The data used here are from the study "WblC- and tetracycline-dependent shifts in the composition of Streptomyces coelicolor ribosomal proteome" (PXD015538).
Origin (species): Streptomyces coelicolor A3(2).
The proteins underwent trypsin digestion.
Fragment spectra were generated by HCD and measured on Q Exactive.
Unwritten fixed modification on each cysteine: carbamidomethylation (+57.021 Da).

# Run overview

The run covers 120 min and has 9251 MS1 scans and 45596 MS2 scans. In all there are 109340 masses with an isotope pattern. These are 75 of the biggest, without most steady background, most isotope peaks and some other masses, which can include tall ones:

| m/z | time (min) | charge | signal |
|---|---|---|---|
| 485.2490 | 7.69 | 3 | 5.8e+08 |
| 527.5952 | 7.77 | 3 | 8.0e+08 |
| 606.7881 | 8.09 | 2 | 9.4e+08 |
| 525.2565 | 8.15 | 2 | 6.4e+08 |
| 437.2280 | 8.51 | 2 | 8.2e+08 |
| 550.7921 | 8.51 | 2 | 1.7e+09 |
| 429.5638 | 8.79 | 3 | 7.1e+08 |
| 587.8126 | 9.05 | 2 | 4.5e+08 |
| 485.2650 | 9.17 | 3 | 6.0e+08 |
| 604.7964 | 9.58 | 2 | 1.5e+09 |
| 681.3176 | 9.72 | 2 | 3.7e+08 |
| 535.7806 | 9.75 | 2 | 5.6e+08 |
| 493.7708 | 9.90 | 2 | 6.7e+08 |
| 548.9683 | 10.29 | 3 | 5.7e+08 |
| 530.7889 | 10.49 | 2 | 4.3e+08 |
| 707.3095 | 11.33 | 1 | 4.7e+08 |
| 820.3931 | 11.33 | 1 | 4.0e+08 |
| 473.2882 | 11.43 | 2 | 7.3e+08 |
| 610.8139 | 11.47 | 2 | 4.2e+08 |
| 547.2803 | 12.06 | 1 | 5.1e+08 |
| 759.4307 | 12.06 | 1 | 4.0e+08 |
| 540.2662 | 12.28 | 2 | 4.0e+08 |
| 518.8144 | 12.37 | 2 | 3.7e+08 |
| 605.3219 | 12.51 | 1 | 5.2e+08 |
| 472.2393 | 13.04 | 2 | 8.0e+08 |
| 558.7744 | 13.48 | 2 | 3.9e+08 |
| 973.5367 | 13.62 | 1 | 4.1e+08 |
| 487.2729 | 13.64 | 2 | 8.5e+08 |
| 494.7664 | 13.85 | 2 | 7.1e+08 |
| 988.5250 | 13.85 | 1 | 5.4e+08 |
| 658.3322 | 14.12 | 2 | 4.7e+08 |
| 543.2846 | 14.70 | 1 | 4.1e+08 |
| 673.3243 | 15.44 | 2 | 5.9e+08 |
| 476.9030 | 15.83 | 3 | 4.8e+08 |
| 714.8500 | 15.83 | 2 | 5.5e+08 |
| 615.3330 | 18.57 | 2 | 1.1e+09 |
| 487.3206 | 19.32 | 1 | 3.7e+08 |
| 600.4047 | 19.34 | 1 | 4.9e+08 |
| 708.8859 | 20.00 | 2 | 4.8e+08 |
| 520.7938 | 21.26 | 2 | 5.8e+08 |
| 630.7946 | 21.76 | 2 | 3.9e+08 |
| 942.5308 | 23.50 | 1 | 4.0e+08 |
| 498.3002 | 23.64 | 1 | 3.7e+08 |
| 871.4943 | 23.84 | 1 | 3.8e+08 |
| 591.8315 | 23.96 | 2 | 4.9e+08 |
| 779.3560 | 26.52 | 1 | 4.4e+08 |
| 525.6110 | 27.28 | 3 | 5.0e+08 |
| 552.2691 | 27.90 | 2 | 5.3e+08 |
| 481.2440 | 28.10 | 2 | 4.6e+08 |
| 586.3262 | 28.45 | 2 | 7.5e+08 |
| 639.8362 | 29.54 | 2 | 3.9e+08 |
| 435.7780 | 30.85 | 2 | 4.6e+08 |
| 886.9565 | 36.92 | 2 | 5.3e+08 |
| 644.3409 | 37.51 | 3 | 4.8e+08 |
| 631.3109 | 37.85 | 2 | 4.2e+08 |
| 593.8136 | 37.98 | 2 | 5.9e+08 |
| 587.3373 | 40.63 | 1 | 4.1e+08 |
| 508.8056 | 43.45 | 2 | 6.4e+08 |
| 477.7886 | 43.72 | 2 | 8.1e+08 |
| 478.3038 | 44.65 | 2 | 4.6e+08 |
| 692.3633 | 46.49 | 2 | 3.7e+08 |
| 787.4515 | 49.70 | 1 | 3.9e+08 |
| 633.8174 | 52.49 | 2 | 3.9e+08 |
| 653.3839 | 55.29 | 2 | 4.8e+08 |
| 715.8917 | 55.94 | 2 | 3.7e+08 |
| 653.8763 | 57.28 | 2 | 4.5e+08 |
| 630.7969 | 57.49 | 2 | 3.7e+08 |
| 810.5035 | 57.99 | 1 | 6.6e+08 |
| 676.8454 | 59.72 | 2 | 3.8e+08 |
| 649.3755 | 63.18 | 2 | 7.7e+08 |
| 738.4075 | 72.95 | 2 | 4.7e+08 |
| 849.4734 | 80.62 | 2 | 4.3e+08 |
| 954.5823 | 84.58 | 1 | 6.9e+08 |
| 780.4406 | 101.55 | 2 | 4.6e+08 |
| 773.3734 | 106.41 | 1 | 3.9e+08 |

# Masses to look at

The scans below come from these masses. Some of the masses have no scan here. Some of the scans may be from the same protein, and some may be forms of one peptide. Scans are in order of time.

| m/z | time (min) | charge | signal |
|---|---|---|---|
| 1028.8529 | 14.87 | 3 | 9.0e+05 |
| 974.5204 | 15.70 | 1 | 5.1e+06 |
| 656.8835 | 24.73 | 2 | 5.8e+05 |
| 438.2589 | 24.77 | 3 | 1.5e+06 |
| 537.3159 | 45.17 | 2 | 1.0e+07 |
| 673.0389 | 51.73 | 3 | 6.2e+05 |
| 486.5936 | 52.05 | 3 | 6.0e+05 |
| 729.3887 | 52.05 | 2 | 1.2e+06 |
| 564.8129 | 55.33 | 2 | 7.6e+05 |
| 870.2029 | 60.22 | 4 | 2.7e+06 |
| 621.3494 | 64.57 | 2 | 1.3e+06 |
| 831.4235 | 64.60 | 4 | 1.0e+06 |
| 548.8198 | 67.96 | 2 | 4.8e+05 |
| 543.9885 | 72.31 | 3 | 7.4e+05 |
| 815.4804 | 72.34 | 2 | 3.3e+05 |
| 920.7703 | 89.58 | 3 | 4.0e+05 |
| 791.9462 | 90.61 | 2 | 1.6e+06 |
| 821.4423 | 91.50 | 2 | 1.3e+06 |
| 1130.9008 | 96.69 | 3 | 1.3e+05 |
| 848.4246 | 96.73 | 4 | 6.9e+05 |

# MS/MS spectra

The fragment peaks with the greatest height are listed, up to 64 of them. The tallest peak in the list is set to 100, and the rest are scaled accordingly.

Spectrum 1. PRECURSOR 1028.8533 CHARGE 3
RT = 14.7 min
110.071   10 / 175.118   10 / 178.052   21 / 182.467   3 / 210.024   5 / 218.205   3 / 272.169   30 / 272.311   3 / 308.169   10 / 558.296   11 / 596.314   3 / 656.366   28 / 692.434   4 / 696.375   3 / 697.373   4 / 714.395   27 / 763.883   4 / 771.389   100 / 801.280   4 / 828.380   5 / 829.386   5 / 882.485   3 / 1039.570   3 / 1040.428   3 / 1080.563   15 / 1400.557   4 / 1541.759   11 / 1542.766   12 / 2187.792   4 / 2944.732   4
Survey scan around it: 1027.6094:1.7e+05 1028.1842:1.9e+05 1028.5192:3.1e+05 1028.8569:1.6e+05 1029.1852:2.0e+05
Ion assignments: {"immonium H": 110.071, "y1": 175.118, "y12-H2O++": 697.373, "b13++": 771.389, "b14-NH3++": 828.380, "b9": 1080.563, "b13": 1541.759, "y13": 1542.766}
Suggested sequence: TYPLRSSFKPSYNMAVNLVDQFGRHR selected as M+1
Chance of being right: 55%

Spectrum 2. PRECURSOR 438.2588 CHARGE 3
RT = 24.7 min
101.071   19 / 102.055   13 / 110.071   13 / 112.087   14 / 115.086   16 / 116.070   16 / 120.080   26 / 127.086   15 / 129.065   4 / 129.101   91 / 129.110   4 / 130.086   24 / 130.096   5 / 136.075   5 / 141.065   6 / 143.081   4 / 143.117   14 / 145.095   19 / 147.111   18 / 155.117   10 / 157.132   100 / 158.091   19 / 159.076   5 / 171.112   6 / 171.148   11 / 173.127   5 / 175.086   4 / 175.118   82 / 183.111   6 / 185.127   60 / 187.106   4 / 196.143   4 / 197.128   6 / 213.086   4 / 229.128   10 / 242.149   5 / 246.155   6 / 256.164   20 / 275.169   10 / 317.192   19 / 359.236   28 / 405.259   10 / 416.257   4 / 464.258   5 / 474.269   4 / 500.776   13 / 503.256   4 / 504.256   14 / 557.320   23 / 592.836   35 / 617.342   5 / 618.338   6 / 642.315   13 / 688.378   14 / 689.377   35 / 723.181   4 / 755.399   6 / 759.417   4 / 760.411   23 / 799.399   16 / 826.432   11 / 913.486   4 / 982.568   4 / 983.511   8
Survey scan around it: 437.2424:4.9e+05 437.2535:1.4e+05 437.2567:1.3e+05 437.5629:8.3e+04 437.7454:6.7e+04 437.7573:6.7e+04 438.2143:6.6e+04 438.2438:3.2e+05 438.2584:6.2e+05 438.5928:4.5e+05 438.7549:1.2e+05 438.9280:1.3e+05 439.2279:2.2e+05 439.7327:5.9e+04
Ion assignments: {"immonium E": 102.055, "immonium R-NH3": 112.087, "y1-NH3": 158.091, "y1": 175.118, "b2-NH3": 183.111, "y2-NH3": 229.128, "int(ALG)": 242.149, "y2": 246.155, "int(ALA)": 256.164, "y3": 359.236, "y4": 474.269, "y9++": 500.776, "y10++": 557.320, "y11++": 592.836, "y7-NH3": 799.399, "y9-NH3": 983.511}
Suggested sequence: KALALGREDLAR
Chance of being right: 99%

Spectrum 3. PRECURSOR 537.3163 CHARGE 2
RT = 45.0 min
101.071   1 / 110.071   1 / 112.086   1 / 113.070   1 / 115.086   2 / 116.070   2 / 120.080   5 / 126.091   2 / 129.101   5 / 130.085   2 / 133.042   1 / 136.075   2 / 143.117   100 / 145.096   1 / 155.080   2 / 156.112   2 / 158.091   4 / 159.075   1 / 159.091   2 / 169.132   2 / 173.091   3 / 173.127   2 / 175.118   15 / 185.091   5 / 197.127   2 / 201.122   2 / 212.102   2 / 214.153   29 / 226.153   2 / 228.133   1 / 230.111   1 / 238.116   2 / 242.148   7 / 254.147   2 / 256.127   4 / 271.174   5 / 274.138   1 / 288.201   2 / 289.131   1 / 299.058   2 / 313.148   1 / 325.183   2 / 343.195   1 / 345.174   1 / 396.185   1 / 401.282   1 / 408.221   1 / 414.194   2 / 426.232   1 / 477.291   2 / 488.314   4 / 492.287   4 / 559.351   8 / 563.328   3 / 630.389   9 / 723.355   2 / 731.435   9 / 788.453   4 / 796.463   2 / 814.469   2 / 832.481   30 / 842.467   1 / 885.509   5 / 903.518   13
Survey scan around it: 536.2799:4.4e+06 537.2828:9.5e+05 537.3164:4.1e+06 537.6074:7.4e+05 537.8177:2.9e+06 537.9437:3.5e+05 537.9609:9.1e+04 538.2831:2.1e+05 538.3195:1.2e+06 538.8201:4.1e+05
Ion assignments: nothing assigned
Suggested sequence: none found

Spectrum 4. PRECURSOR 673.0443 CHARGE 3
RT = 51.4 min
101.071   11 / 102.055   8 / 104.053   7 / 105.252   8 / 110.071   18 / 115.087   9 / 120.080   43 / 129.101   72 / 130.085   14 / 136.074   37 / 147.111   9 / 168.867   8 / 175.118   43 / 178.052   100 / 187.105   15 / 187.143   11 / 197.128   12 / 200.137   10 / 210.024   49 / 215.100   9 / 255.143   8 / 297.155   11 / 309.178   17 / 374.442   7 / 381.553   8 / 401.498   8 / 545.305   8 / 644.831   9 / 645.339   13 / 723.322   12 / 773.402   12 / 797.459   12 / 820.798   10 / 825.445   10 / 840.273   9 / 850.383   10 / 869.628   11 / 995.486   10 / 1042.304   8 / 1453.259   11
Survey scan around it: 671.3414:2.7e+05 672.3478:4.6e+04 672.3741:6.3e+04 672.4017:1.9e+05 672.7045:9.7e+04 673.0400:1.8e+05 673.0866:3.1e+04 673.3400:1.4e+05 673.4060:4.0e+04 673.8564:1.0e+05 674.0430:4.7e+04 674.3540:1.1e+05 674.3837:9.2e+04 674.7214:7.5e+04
Ion assignments: nothing assigned
Suggested sequence: none found

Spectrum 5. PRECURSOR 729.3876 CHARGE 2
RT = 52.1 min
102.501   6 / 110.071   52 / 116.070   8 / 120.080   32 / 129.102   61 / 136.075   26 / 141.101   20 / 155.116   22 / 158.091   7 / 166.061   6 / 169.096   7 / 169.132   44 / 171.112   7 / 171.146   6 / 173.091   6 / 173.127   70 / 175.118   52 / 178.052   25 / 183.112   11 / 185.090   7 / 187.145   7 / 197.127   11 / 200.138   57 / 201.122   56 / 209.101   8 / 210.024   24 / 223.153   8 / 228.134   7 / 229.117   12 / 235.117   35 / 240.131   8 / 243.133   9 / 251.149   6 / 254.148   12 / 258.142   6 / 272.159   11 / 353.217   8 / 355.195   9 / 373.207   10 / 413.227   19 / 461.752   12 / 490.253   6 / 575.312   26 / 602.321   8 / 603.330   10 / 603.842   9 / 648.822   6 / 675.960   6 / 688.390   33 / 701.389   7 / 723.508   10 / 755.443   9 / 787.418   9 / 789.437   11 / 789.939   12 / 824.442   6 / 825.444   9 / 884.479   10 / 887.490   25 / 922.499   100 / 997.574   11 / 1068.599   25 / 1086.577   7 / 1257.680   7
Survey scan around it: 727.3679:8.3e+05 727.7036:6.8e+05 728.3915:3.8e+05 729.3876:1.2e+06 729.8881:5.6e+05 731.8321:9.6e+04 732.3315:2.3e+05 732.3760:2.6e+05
Ion assignments: {"immonium H": 110.071, "immonium Y": 136.075, "y1-NH3": 158.091, "int(AT)": 173.091, "a2": 173.127, "y1": 175.118, "b2-H2O": 183.112, "b2": 201.122, "int(HL-CO)": 223.153, "int(PH)": 235.117, "int(HL)": 251.149, "b3-H2O": 254.148, "b3": 272.159, "b4-H2O": 355.195, "b4": 373.207, "y7++": 413.227, "y8++": 461.752, "y5": 575.312, "y6": 688.390, "y7": 825.444, "y8": 922.499, "y11": 1257.680}
Suggested sequence: SLATYPHLSLAER
Chance of being right: 99%

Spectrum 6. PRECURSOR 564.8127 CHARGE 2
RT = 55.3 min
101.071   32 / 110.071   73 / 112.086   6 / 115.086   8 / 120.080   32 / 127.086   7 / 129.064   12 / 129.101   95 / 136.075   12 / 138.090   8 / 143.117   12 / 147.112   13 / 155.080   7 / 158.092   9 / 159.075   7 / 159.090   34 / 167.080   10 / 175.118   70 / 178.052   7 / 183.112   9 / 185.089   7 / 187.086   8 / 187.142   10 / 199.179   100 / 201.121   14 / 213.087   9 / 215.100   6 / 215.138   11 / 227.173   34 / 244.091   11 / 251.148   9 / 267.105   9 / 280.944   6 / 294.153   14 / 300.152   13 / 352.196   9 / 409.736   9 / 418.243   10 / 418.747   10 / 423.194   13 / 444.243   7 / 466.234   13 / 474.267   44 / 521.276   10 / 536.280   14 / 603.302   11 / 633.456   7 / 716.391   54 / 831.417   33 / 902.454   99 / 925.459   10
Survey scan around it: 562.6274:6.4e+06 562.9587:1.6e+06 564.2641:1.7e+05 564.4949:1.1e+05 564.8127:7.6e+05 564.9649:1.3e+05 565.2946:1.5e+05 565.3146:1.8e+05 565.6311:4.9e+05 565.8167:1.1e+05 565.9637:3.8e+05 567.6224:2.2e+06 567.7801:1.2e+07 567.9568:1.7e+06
Ion assignments: {"immonium R-NH3": 112.086, "y1-NH3": 158.092, "y1": 175.118, "a2": 199.179, "b2": 227.173, "int(LAD)": 300.152, "y4": 474.267, "y5": 603.302, "y6": 716.391, "y7": 831.417, "y8": 902.454}
Suggested sequence: LLADLEAVER
Chance of being right: 99%

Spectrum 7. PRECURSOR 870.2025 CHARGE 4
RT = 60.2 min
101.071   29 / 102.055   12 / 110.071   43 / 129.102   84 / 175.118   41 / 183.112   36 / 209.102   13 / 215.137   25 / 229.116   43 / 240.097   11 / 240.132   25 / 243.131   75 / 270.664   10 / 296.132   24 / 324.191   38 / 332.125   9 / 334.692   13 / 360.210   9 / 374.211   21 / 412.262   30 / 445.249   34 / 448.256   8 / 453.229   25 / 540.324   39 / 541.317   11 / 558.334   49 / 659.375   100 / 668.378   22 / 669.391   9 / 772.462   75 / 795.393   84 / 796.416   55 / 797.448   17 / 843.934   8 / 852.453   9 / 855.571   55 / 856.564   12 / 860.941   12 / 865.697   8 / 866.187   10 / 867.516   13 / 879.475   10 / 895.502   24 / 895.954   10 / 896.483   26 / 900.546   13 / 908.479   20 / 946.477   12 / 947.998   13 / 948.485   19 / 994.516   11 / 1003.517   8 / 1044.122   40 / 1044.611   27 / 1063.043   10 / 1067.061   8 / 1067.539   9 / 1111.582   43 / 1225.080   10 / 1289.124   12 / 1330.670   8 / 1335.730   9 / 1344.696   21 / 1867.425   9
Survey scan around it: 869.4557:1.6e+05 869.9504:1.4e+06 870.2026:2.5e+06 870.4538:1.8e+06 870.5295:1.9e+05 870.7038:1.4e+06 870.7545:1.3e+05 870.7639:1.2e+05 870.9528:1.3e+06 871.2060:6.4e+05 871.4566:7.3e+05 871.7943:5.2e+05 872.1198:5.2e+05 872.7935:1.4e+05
Ion assignments: {"immonium Q": 101.071, "immonium E": 102.055, "immonium H": 110.071, "y1": 175.118, "int(HA)": 209.102, "int(TL)": 215.137, "int(DL)": 229.116, "int(LE)": 243.131, "b5++": 270.664, "b6++": 334.692, "y3": 374.211, "b4": 412.262, "y4": 445.249, "b8++": 448.256, "b5": 540.324, "y5": 558.334, "y6": 659.375, "b6": 668.378, "y7": 772.462, "prec-NH3++++": 865.697, "y16++": 879.475, "b8": 895.502, "b16++": 895.954, "y8": 900.546, "b17++": 946.477, "y17++": 947.998, "b18-NH3++": 994.516, "y18-NH3++": 1003.517, "b19++": 1067.061, "b10": 1111.582, "b23++": 1289.124, "y12": 1344.696}
Suggested sequence: RAALQQQVTDLETQHATLQGEEEKLTLAAQR selected as M+1
Chance of being right: 95%

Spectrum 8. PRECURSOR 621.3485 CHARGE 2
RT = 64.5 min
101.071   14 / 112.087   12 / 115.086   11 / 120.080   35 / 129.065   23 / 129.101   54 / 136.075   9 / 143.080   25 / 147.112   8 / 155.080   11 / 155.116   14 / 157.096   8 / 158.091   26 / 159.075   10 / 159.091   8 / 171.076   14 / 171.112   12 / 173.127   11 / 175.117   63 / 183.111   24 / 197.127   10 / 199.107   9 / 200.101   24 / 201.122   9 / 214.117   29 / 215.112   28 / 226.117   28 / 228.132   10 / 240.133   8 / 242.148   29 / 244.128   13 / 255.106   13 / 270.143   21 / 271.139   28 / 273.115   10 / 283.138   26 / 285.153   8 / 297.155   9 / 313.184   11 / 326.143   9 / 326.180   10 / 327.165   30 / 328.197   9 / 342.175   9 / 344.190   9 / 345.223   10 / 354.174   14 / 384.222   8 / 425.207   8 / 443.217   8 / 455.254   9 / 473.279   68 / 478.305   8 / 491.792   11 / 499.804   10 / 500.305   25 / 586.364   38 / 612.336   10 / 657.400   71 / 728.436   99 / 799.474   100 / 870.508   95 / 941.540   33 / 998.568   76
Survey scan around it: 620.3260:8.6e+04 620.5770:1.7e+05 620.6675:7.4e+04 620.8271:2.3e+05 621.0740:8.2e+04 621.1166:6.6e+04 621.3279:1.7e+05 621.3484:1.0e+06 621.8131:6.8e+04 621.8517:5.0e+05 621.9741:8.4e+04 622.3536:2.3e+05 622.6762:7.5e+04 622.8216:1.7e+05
Ion assignments: {"int(GA-CO)": 101.071, "immonium R-NH3": 112.087, "int(AA-CO)": 115.086, "int(GA)": 129.065, "int(GV-CO)": 129.101, "int(AA)": 143.080, "int(GV)": 157.096, "y1-NH3": 158.091, "int(LG)": 171.112, "y1": 175.117, "int(GAA)": 200.101, "int(GVG)": 214.117, "y2-NH3": 215.112, "b3-H2O": 226.117, "int(VGA)": 228.132, "int(ALG)": 242.148, "b3": 244.128, "int(GAAA)": 271.139, "b4-H2O": 283.138, "int(GVGA)": 285.153, "int(AALG)": 313.184, "y3-NH3": 328.197, "y3": 345.223, "b5-H2O": 354.174, "b6-H2O": 425.207, "b6": 443.217, "y5": 473.279, "y6": 586.364, "prec-H2O++": 612.336, "y7": 657.400, "y8": 728.436, "y9": 799.474, "y10": 870.508, "y11": 941.540, "y12": 998.568}
Suggested sequence: SGVGAAAAALGALGR
Chance of being right: 99%

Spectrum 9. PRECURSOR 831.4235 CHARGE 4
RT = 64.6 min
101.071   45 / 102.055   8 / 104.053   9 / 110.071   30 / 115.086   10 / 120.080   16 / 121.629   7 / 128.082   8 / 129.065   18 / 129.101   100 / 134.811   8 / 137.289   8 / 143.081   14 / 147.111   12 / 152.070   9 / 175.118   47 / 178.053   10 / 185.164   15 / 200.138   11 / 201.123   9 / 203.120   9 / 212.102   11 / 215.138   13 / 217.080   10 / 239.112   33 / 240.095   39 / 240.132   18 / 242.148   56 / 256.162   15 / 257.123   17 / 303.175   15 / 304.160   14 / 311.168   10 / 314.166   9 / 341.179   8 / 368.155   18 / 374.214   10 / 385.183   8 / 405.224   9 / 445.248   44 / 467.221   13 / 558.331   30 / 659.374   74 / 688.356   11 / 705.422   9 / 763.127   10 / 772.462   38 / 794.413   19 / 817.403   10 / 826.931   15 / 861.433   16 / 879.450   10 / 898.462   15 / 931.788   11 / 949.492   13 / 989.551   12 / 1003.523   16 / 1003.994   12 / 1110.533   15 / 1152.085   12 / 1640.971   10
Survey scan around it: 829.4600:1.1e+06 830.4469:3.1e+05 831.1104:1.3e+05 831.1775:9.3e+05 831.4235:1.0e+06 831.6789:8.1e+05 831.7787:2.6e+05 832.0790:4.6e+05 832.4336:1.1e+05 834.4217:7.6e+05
Ion assignments: {"immonium Q": 101.071, "immonium E": 102.055, "immonium H": 110.071, "a2": 115.086, "b2": 143.081, "y1": 175.118, "b3": 256.162, "y2": 303.175, "y3": 374.214, "y4": 445.248, "y5": 558.331, "y6": 659.374, "y7": 772.462, "y23+++": 861.433}
Suggested sequence: AALQQ[+0.9840]QVTDLETQHATLQGEEEKLTLAAQR selected as M+1
Chance of being right: 20%
Alternative assignments: AALQQQ[+0.9840]VTDLETQHATLQGEEEKLTLAAQR selected as M+1 - 15%; AALQQQVTDLETQHATLQ[+0.9840]GEEEKLTLAAQR selected as M+1 - 15%; AALQ[+0.9840]QQVTDLETQHATLQGEEEKLTLAAQR selected as M+1 - 15%

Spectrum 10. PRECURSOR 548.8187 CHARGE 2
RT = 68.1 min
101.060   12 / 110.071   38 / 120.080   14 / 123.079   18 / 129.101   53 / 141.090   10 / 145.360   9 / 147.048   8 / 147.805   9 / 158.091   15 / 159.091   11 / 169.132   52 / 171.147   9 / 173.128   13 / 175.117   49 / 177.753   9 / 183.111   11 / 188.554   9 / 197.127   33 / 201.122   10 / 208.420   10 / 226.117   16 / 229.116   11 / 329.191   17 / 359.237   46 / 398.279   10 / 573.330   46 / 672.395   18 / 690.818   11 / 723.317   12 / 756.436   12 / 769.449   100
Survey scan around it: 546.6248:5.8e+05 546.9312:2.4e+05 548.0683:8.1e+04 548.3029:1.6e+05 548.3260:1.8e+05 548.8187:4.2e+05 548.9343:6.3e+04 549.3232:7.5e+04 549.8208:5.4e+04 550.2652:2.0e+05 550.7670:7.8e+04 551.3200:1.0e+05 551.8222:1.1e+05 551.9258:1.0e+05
Ion assignments: {"y1-NH3": 158.091, "int(VP-CO)": 169.132, "y1": 175.117, "int(VP)": 197.127, "a2": 201.122, "b2": 229.116, "y3": 359.237, "y5": 573.330, "y6": 672.395, "y7": 769.449}
Suggested sequence: LDVPVVDLAR
Chance of being right: 99%

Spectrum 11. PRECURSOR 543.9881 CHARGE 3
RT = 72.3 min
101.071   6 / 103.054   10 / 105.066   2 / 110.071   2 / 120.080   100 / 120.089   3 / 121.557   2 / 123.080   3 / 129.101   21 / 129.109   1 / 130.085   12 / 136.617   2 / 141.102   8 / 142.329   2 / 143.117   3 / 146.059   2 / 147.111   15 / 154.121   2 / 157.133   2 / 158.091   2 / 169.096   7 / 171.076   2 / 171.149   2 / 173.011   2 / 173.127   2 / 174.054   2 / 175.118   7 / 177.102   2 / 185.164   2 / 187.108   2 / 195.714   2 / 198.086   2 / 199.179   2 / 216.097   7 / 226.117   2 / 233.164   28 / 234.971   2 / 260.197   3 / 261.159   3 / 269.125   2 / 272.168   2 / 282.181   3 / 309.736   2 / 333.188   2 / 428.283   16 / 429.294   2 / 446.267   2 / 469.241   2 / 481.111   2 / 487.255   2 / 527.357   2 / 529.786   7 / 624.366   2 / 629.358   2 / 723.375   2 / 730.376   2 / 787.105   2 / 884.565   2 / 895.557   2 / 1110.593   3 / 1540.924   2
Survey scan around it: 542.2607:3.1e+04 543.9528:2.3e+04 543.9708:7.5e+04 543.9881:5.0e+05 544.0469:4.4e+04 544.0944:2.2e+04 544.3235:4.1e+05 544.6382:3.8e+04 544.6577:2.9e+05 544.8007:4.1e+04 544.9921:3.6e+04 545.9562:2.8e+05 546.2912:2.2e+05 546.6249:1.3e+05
Ion assignments: {"immonium Q": 101.071, "immonium F": 120.080, "y1-H2O": 129.101, "y1-NH3": 130.085, "int(PA-CO)": 141.102, "y1": 147.111, "int(PA)": 169.096, "int(SQ-H2O)": 198.086, "int(SQ)": 216.097, "a2": 233.164, "y2": 260.197, "b2": 261.159, "int(PAI)": 282.181, "y4": 428.283, "y5": 527.357, "y6-H2O": 624.366, "b7-NH3": 730.376}
Suggested sequence: FLLSQSALKDVPAIK
Chance of being right: 90%

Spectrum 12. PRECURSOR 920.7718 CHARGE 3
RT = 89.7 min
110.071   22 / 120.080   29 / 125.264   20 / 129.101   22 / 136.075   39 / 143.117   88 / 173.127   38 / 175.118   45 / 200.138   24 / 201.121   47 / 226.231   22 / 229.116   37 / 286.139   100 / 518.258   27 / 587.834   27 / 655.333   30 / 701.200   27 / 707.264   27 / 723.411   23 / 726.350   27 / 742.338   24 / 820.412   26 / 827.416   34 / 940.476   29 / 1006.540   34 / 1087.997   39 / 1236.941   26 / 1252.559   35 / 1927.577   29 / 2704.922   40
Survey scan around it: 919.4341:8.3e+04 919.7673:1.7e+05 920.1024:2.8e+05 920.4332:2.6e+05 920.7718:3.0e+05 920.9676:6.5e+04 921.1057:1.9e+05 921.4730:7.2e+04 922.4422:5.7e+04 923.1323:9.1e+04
Ion assignments: {"immonium H": 110.071, "immonium F": 120.080, "a2": 143.117, "y1": 175.118, "b3": 286.139, "y5": 518.258, "y6": 655.333, "y7": 726.350, "y8": 827.416}
Suggested sequence: GLDLADPSLDTQDFGSWLTAHGQSAR selected as M+2
Chance of being right: 55%

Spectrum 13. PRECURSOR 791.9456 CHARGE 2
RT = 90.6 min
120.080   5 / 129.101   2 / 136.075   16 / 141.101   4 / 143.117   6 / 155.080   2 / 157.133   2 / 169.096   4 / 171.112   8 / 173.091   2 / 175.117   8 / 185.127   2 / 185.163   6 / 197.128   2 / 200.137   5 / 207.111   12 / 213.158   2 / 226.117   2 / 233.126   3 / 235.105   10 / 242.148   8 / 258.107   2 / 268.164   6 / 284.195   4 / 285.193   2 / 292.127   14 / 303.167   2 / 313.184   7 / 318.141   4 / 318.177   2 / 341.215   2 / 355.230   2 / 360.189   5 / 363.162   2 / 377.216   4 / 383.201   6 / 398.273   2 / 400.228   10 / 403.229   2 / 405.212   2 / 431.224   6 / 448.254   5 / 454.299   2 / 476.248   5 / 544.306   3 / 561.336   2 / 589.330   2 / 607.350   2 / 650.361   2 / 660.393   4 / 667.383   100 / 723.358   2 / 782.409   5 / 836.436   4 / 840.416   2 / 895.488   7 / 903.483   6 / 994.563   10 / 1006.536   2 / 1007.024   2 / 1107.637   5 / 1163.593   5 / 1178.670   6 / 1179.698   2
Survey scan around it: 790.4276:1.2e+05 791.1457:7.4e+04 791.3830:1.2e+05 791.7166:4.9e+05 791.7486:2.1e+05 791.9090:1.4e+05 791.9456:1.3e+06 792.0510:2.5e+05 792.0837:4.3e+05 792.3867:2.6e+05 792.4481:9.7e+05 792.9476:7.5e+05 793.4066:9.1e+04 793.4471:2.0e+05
Ion assignments: {"immonium Y": 136.075, "int(PA-CO)": 141.101, "int(GL-CO)": 143.117, "int(PG)": 155.080, "int(LA-CO)": 157.133, "int(PA)": 169.096, "int(GL)": 171.112, "y1": 175.117, "int(LA)": 185.127, "int(LV-CO)": 185.163, "a2": 207.111, "int(LV)": 213.158, "int(PAG)": 226.117, "b2": 235.105, "int(AGL)": 242.148, "int(PGL)": 268.164, "int(ALV)": 284.195, "b3": 292.127, "int(AGLA)": 313.184, "int(GLAL)": 355.230, "a4": 377.216, "y4-NH3": 383.201, "y4": 400.228, "b4": 405.212, "y9++": 448.254, "b5": 476.248, "a6": 561.336, "b6": 589.330, "y7-NH3": 650.361, "y7": 667.383, "y8": 782.409, "y9": 895.488, "y10": 994.563, "y11": 1107.637, "y12": 1178.670}
Suggested sequence: YAGLALVLDPGLPAGR
Chance of being right: 99%

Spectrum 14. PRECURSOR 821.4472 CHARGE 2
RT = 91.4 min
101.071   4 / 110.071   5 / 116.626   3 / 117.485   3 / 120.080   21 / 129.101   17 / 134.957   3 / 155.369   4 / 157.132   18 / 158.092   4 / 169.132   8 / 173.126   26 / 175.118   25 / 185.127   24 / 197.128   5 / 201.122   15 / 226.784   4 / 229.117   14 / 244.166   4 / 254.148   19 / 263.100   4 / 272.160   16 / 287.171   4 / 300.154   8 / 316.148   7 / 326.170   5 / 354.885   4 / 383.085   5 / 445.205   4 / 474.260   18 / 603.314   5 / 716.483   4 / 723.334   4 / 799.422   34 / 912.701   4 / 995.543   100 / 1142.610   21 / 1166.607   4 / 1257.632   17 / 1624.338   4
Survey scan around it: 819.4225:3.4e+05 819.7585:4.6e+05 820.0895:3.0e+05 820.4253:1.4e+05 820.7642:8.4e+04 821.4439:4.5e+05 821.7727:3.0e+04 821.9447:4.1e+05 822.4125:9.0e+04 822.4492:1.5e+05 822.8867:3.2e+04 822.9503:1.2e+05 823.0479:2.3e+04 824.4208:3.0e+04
Ion assignments: {"immonium F": 120.080, "a2": 157.132, "y1-NH3": 158.092, "int(PV-CO)": 169.132, "int(SI-CO)": 173.126, "y1": 175.118, "b2": 185.127, "int(PV)": 197.128, "int(SI)": 201.122, "int(ID)": 229.117, "a3": 244.166, "b3-H2O": 254.148, "int(DF)": 263.100, "b3": 272.160, "int(VEA)": 300.154, "int(SID)": 316.148, "int(PVE)": 326.170, "y4": 474.260, "y5": 603.314, "y7": 799.422, "y9": 995.543, "y10": 1142.610, "y11": 1257.632}
Suggested sequence: LASIDFPVPVEALDR
Chance of being right: 90%

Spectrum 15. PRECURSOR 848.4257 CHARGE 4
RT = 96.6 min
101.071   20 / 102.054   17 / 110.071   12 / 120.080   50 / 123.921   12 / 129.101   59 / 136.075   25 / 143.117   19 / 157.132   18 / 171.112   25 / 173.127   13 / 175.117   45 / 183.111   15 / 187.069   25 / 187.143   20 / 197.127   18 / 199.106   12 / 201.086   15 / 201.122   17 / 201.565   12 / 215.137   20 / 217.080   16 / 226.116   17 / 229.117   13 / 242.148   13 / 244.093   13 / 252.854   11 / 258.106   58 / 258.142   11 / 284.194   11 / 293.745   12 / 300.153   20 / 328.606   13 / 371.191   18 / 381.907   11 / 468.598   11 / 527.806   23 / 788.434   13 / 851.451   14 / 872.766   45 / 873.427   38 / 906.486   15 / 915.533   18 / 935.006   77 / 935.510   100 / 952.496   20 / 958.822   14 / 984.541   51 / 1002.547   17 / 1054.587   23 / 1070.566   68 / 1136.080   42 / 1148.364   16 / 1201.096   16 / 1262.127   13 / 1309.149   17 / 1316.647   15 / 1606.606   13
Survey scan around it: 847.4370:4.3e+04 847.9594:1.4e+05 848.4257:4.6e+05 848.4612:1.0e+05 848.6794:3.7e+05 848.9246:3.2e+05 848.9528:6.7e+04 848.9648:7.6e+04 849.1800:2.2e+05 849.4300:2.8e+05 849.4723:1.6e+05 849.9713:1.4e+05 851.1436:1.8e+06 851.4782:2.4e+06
Ion assignments: {"immonium Q": 101.071, "immonium E": 102.054, "immonium F": 120.080, "a2": 143.117, "b2": 171.112, "y1": 175.117, "int(GLA)": 242.148, "int(GEA)": 258.106, "int(SGI)": 258.142, "b3": 300.153, "b4": 371.191, "y24+++": 872.766, "y16++": 906.486, "y8": 915.533, "y17++": 935.006, "y17++ iso1": 935.510, "y18++": 984.541, "y20++": 1070.566, "y21++": 1136.080}
Suggested sequence: IGEAFSGISEEMGDVGLAIQRAEDKTAQLQAR
Chance of being right: 90%

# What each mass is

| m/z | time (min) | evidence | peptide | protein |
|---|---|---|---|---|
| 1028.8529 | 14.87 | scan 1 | TYPLRSSFKPSYNMAVNLVDQFGRHR selected as M+1 (uncertain) | Probable helicase HelY (Q9RJ70), if the peptide is right |
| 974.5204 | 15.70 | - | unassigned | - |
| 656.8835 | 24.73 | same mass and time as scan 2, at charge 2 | KALALGREDLAR | PspA/IM30 family protein (Q9S2R8) |
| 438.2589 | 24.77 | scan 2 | KALALGREDLAR | PspA/IM30 family protein (Q9S2R8) |
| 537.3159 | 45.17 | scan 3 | unassigned | - |
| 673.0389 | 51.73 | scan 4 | unassigned | - |
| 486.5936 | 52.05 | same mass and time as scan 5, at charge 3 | SLATYPHLSLAER | Phytoene dehydrogenase (Q9X7V7) |
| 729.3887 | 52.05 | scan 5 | SLATYPHLSLAER | Phytoene dehydrogenase (Q9X7V7) |
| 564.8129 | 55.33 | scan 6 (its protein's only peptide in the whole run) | LLADLEAVER | histidine kinase (Q9RD38) (rests on one peptide) |
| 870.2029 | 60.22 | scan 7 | RAALQQQVTDLETQHATLQGEEEKLTLAAQR selected as M+1 | PspA/IM30 family protein (Q9S2R8) |
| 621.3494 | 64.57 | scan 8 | SGVGAAAAALGALGR | Phytoene dehydrogenase (Q9X7V7) |
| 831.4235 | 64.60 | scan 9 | AALQQ[+0.9840]QVTDLETQHATLQGEEEKLTLAAQR selected as M+1 (only a guess) | PspA/IM30 family protein (Q9S2R8), if the peptide is right |
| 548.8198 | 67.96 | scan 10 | LDVPVVDLAR | Phytoene dehydrogenase (Q9X7V7) |
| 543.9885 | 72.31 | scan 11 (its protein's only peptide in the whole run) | FLLSQSALKDVPAIK | Lipoprotein (Q9EX42) (rests on one peptide) |
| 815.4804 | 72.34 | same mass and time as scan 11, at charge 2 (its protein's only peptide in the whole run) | FLLSQSALKDVPAIK | Lipoprotein (Q9EX42) (rests on one peptide) |
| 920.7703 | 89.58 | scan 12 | GLDLADPSLDTQDFGSWLTAHGQSAR selected as M+2 (uncertain) | Phytoene dehydrogenase (Q9X7V7), if the peptide is right |
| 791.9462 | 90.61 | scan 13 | YAGLALVLDPGLPAGR | Probable helicase HelY (Q9RJ70) |
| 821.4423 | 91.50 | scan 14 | LASIDFPVPVEALDR | Probable helicase HelY (Q9RJ70) |
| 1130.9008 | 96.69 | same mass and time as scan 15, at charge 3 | IGEAFSGISEEMGDVGLAIQRAEDKTAQLQAR | PspA/IM30 family protein (Q9S2R8) |
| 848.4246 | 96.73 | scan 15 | IGEAFSGISEEMGDVGLAIQRAEDKTAQLQAR | PspA/IM30 family protein (Q9S2R8) |

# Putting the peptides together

- Scans 2, 7 and 15: 3 peptides of PspA/IM30 family protein (SCO2168, Q9S2R8). These scans cover residues 69-80, 86-116 and 144-175 of its 259 residues. Scan 9 may belong here too.
- Scans 5, 8 and 10: 3 peptides of Phytoene dehydrogenase (SCO6762, Q9X7V7). These scans cover residues 104-113, 136-148 and 451-465 of its 478 residues. Scan 12 may belong here too.
- Scans 13 and 14: 2 peptides of Probable helicase HelY (SCO1631, Q9RJ70). These scans cover residues 602-617 and 644-658 of its 950 residues. Scan 1 may belong here too.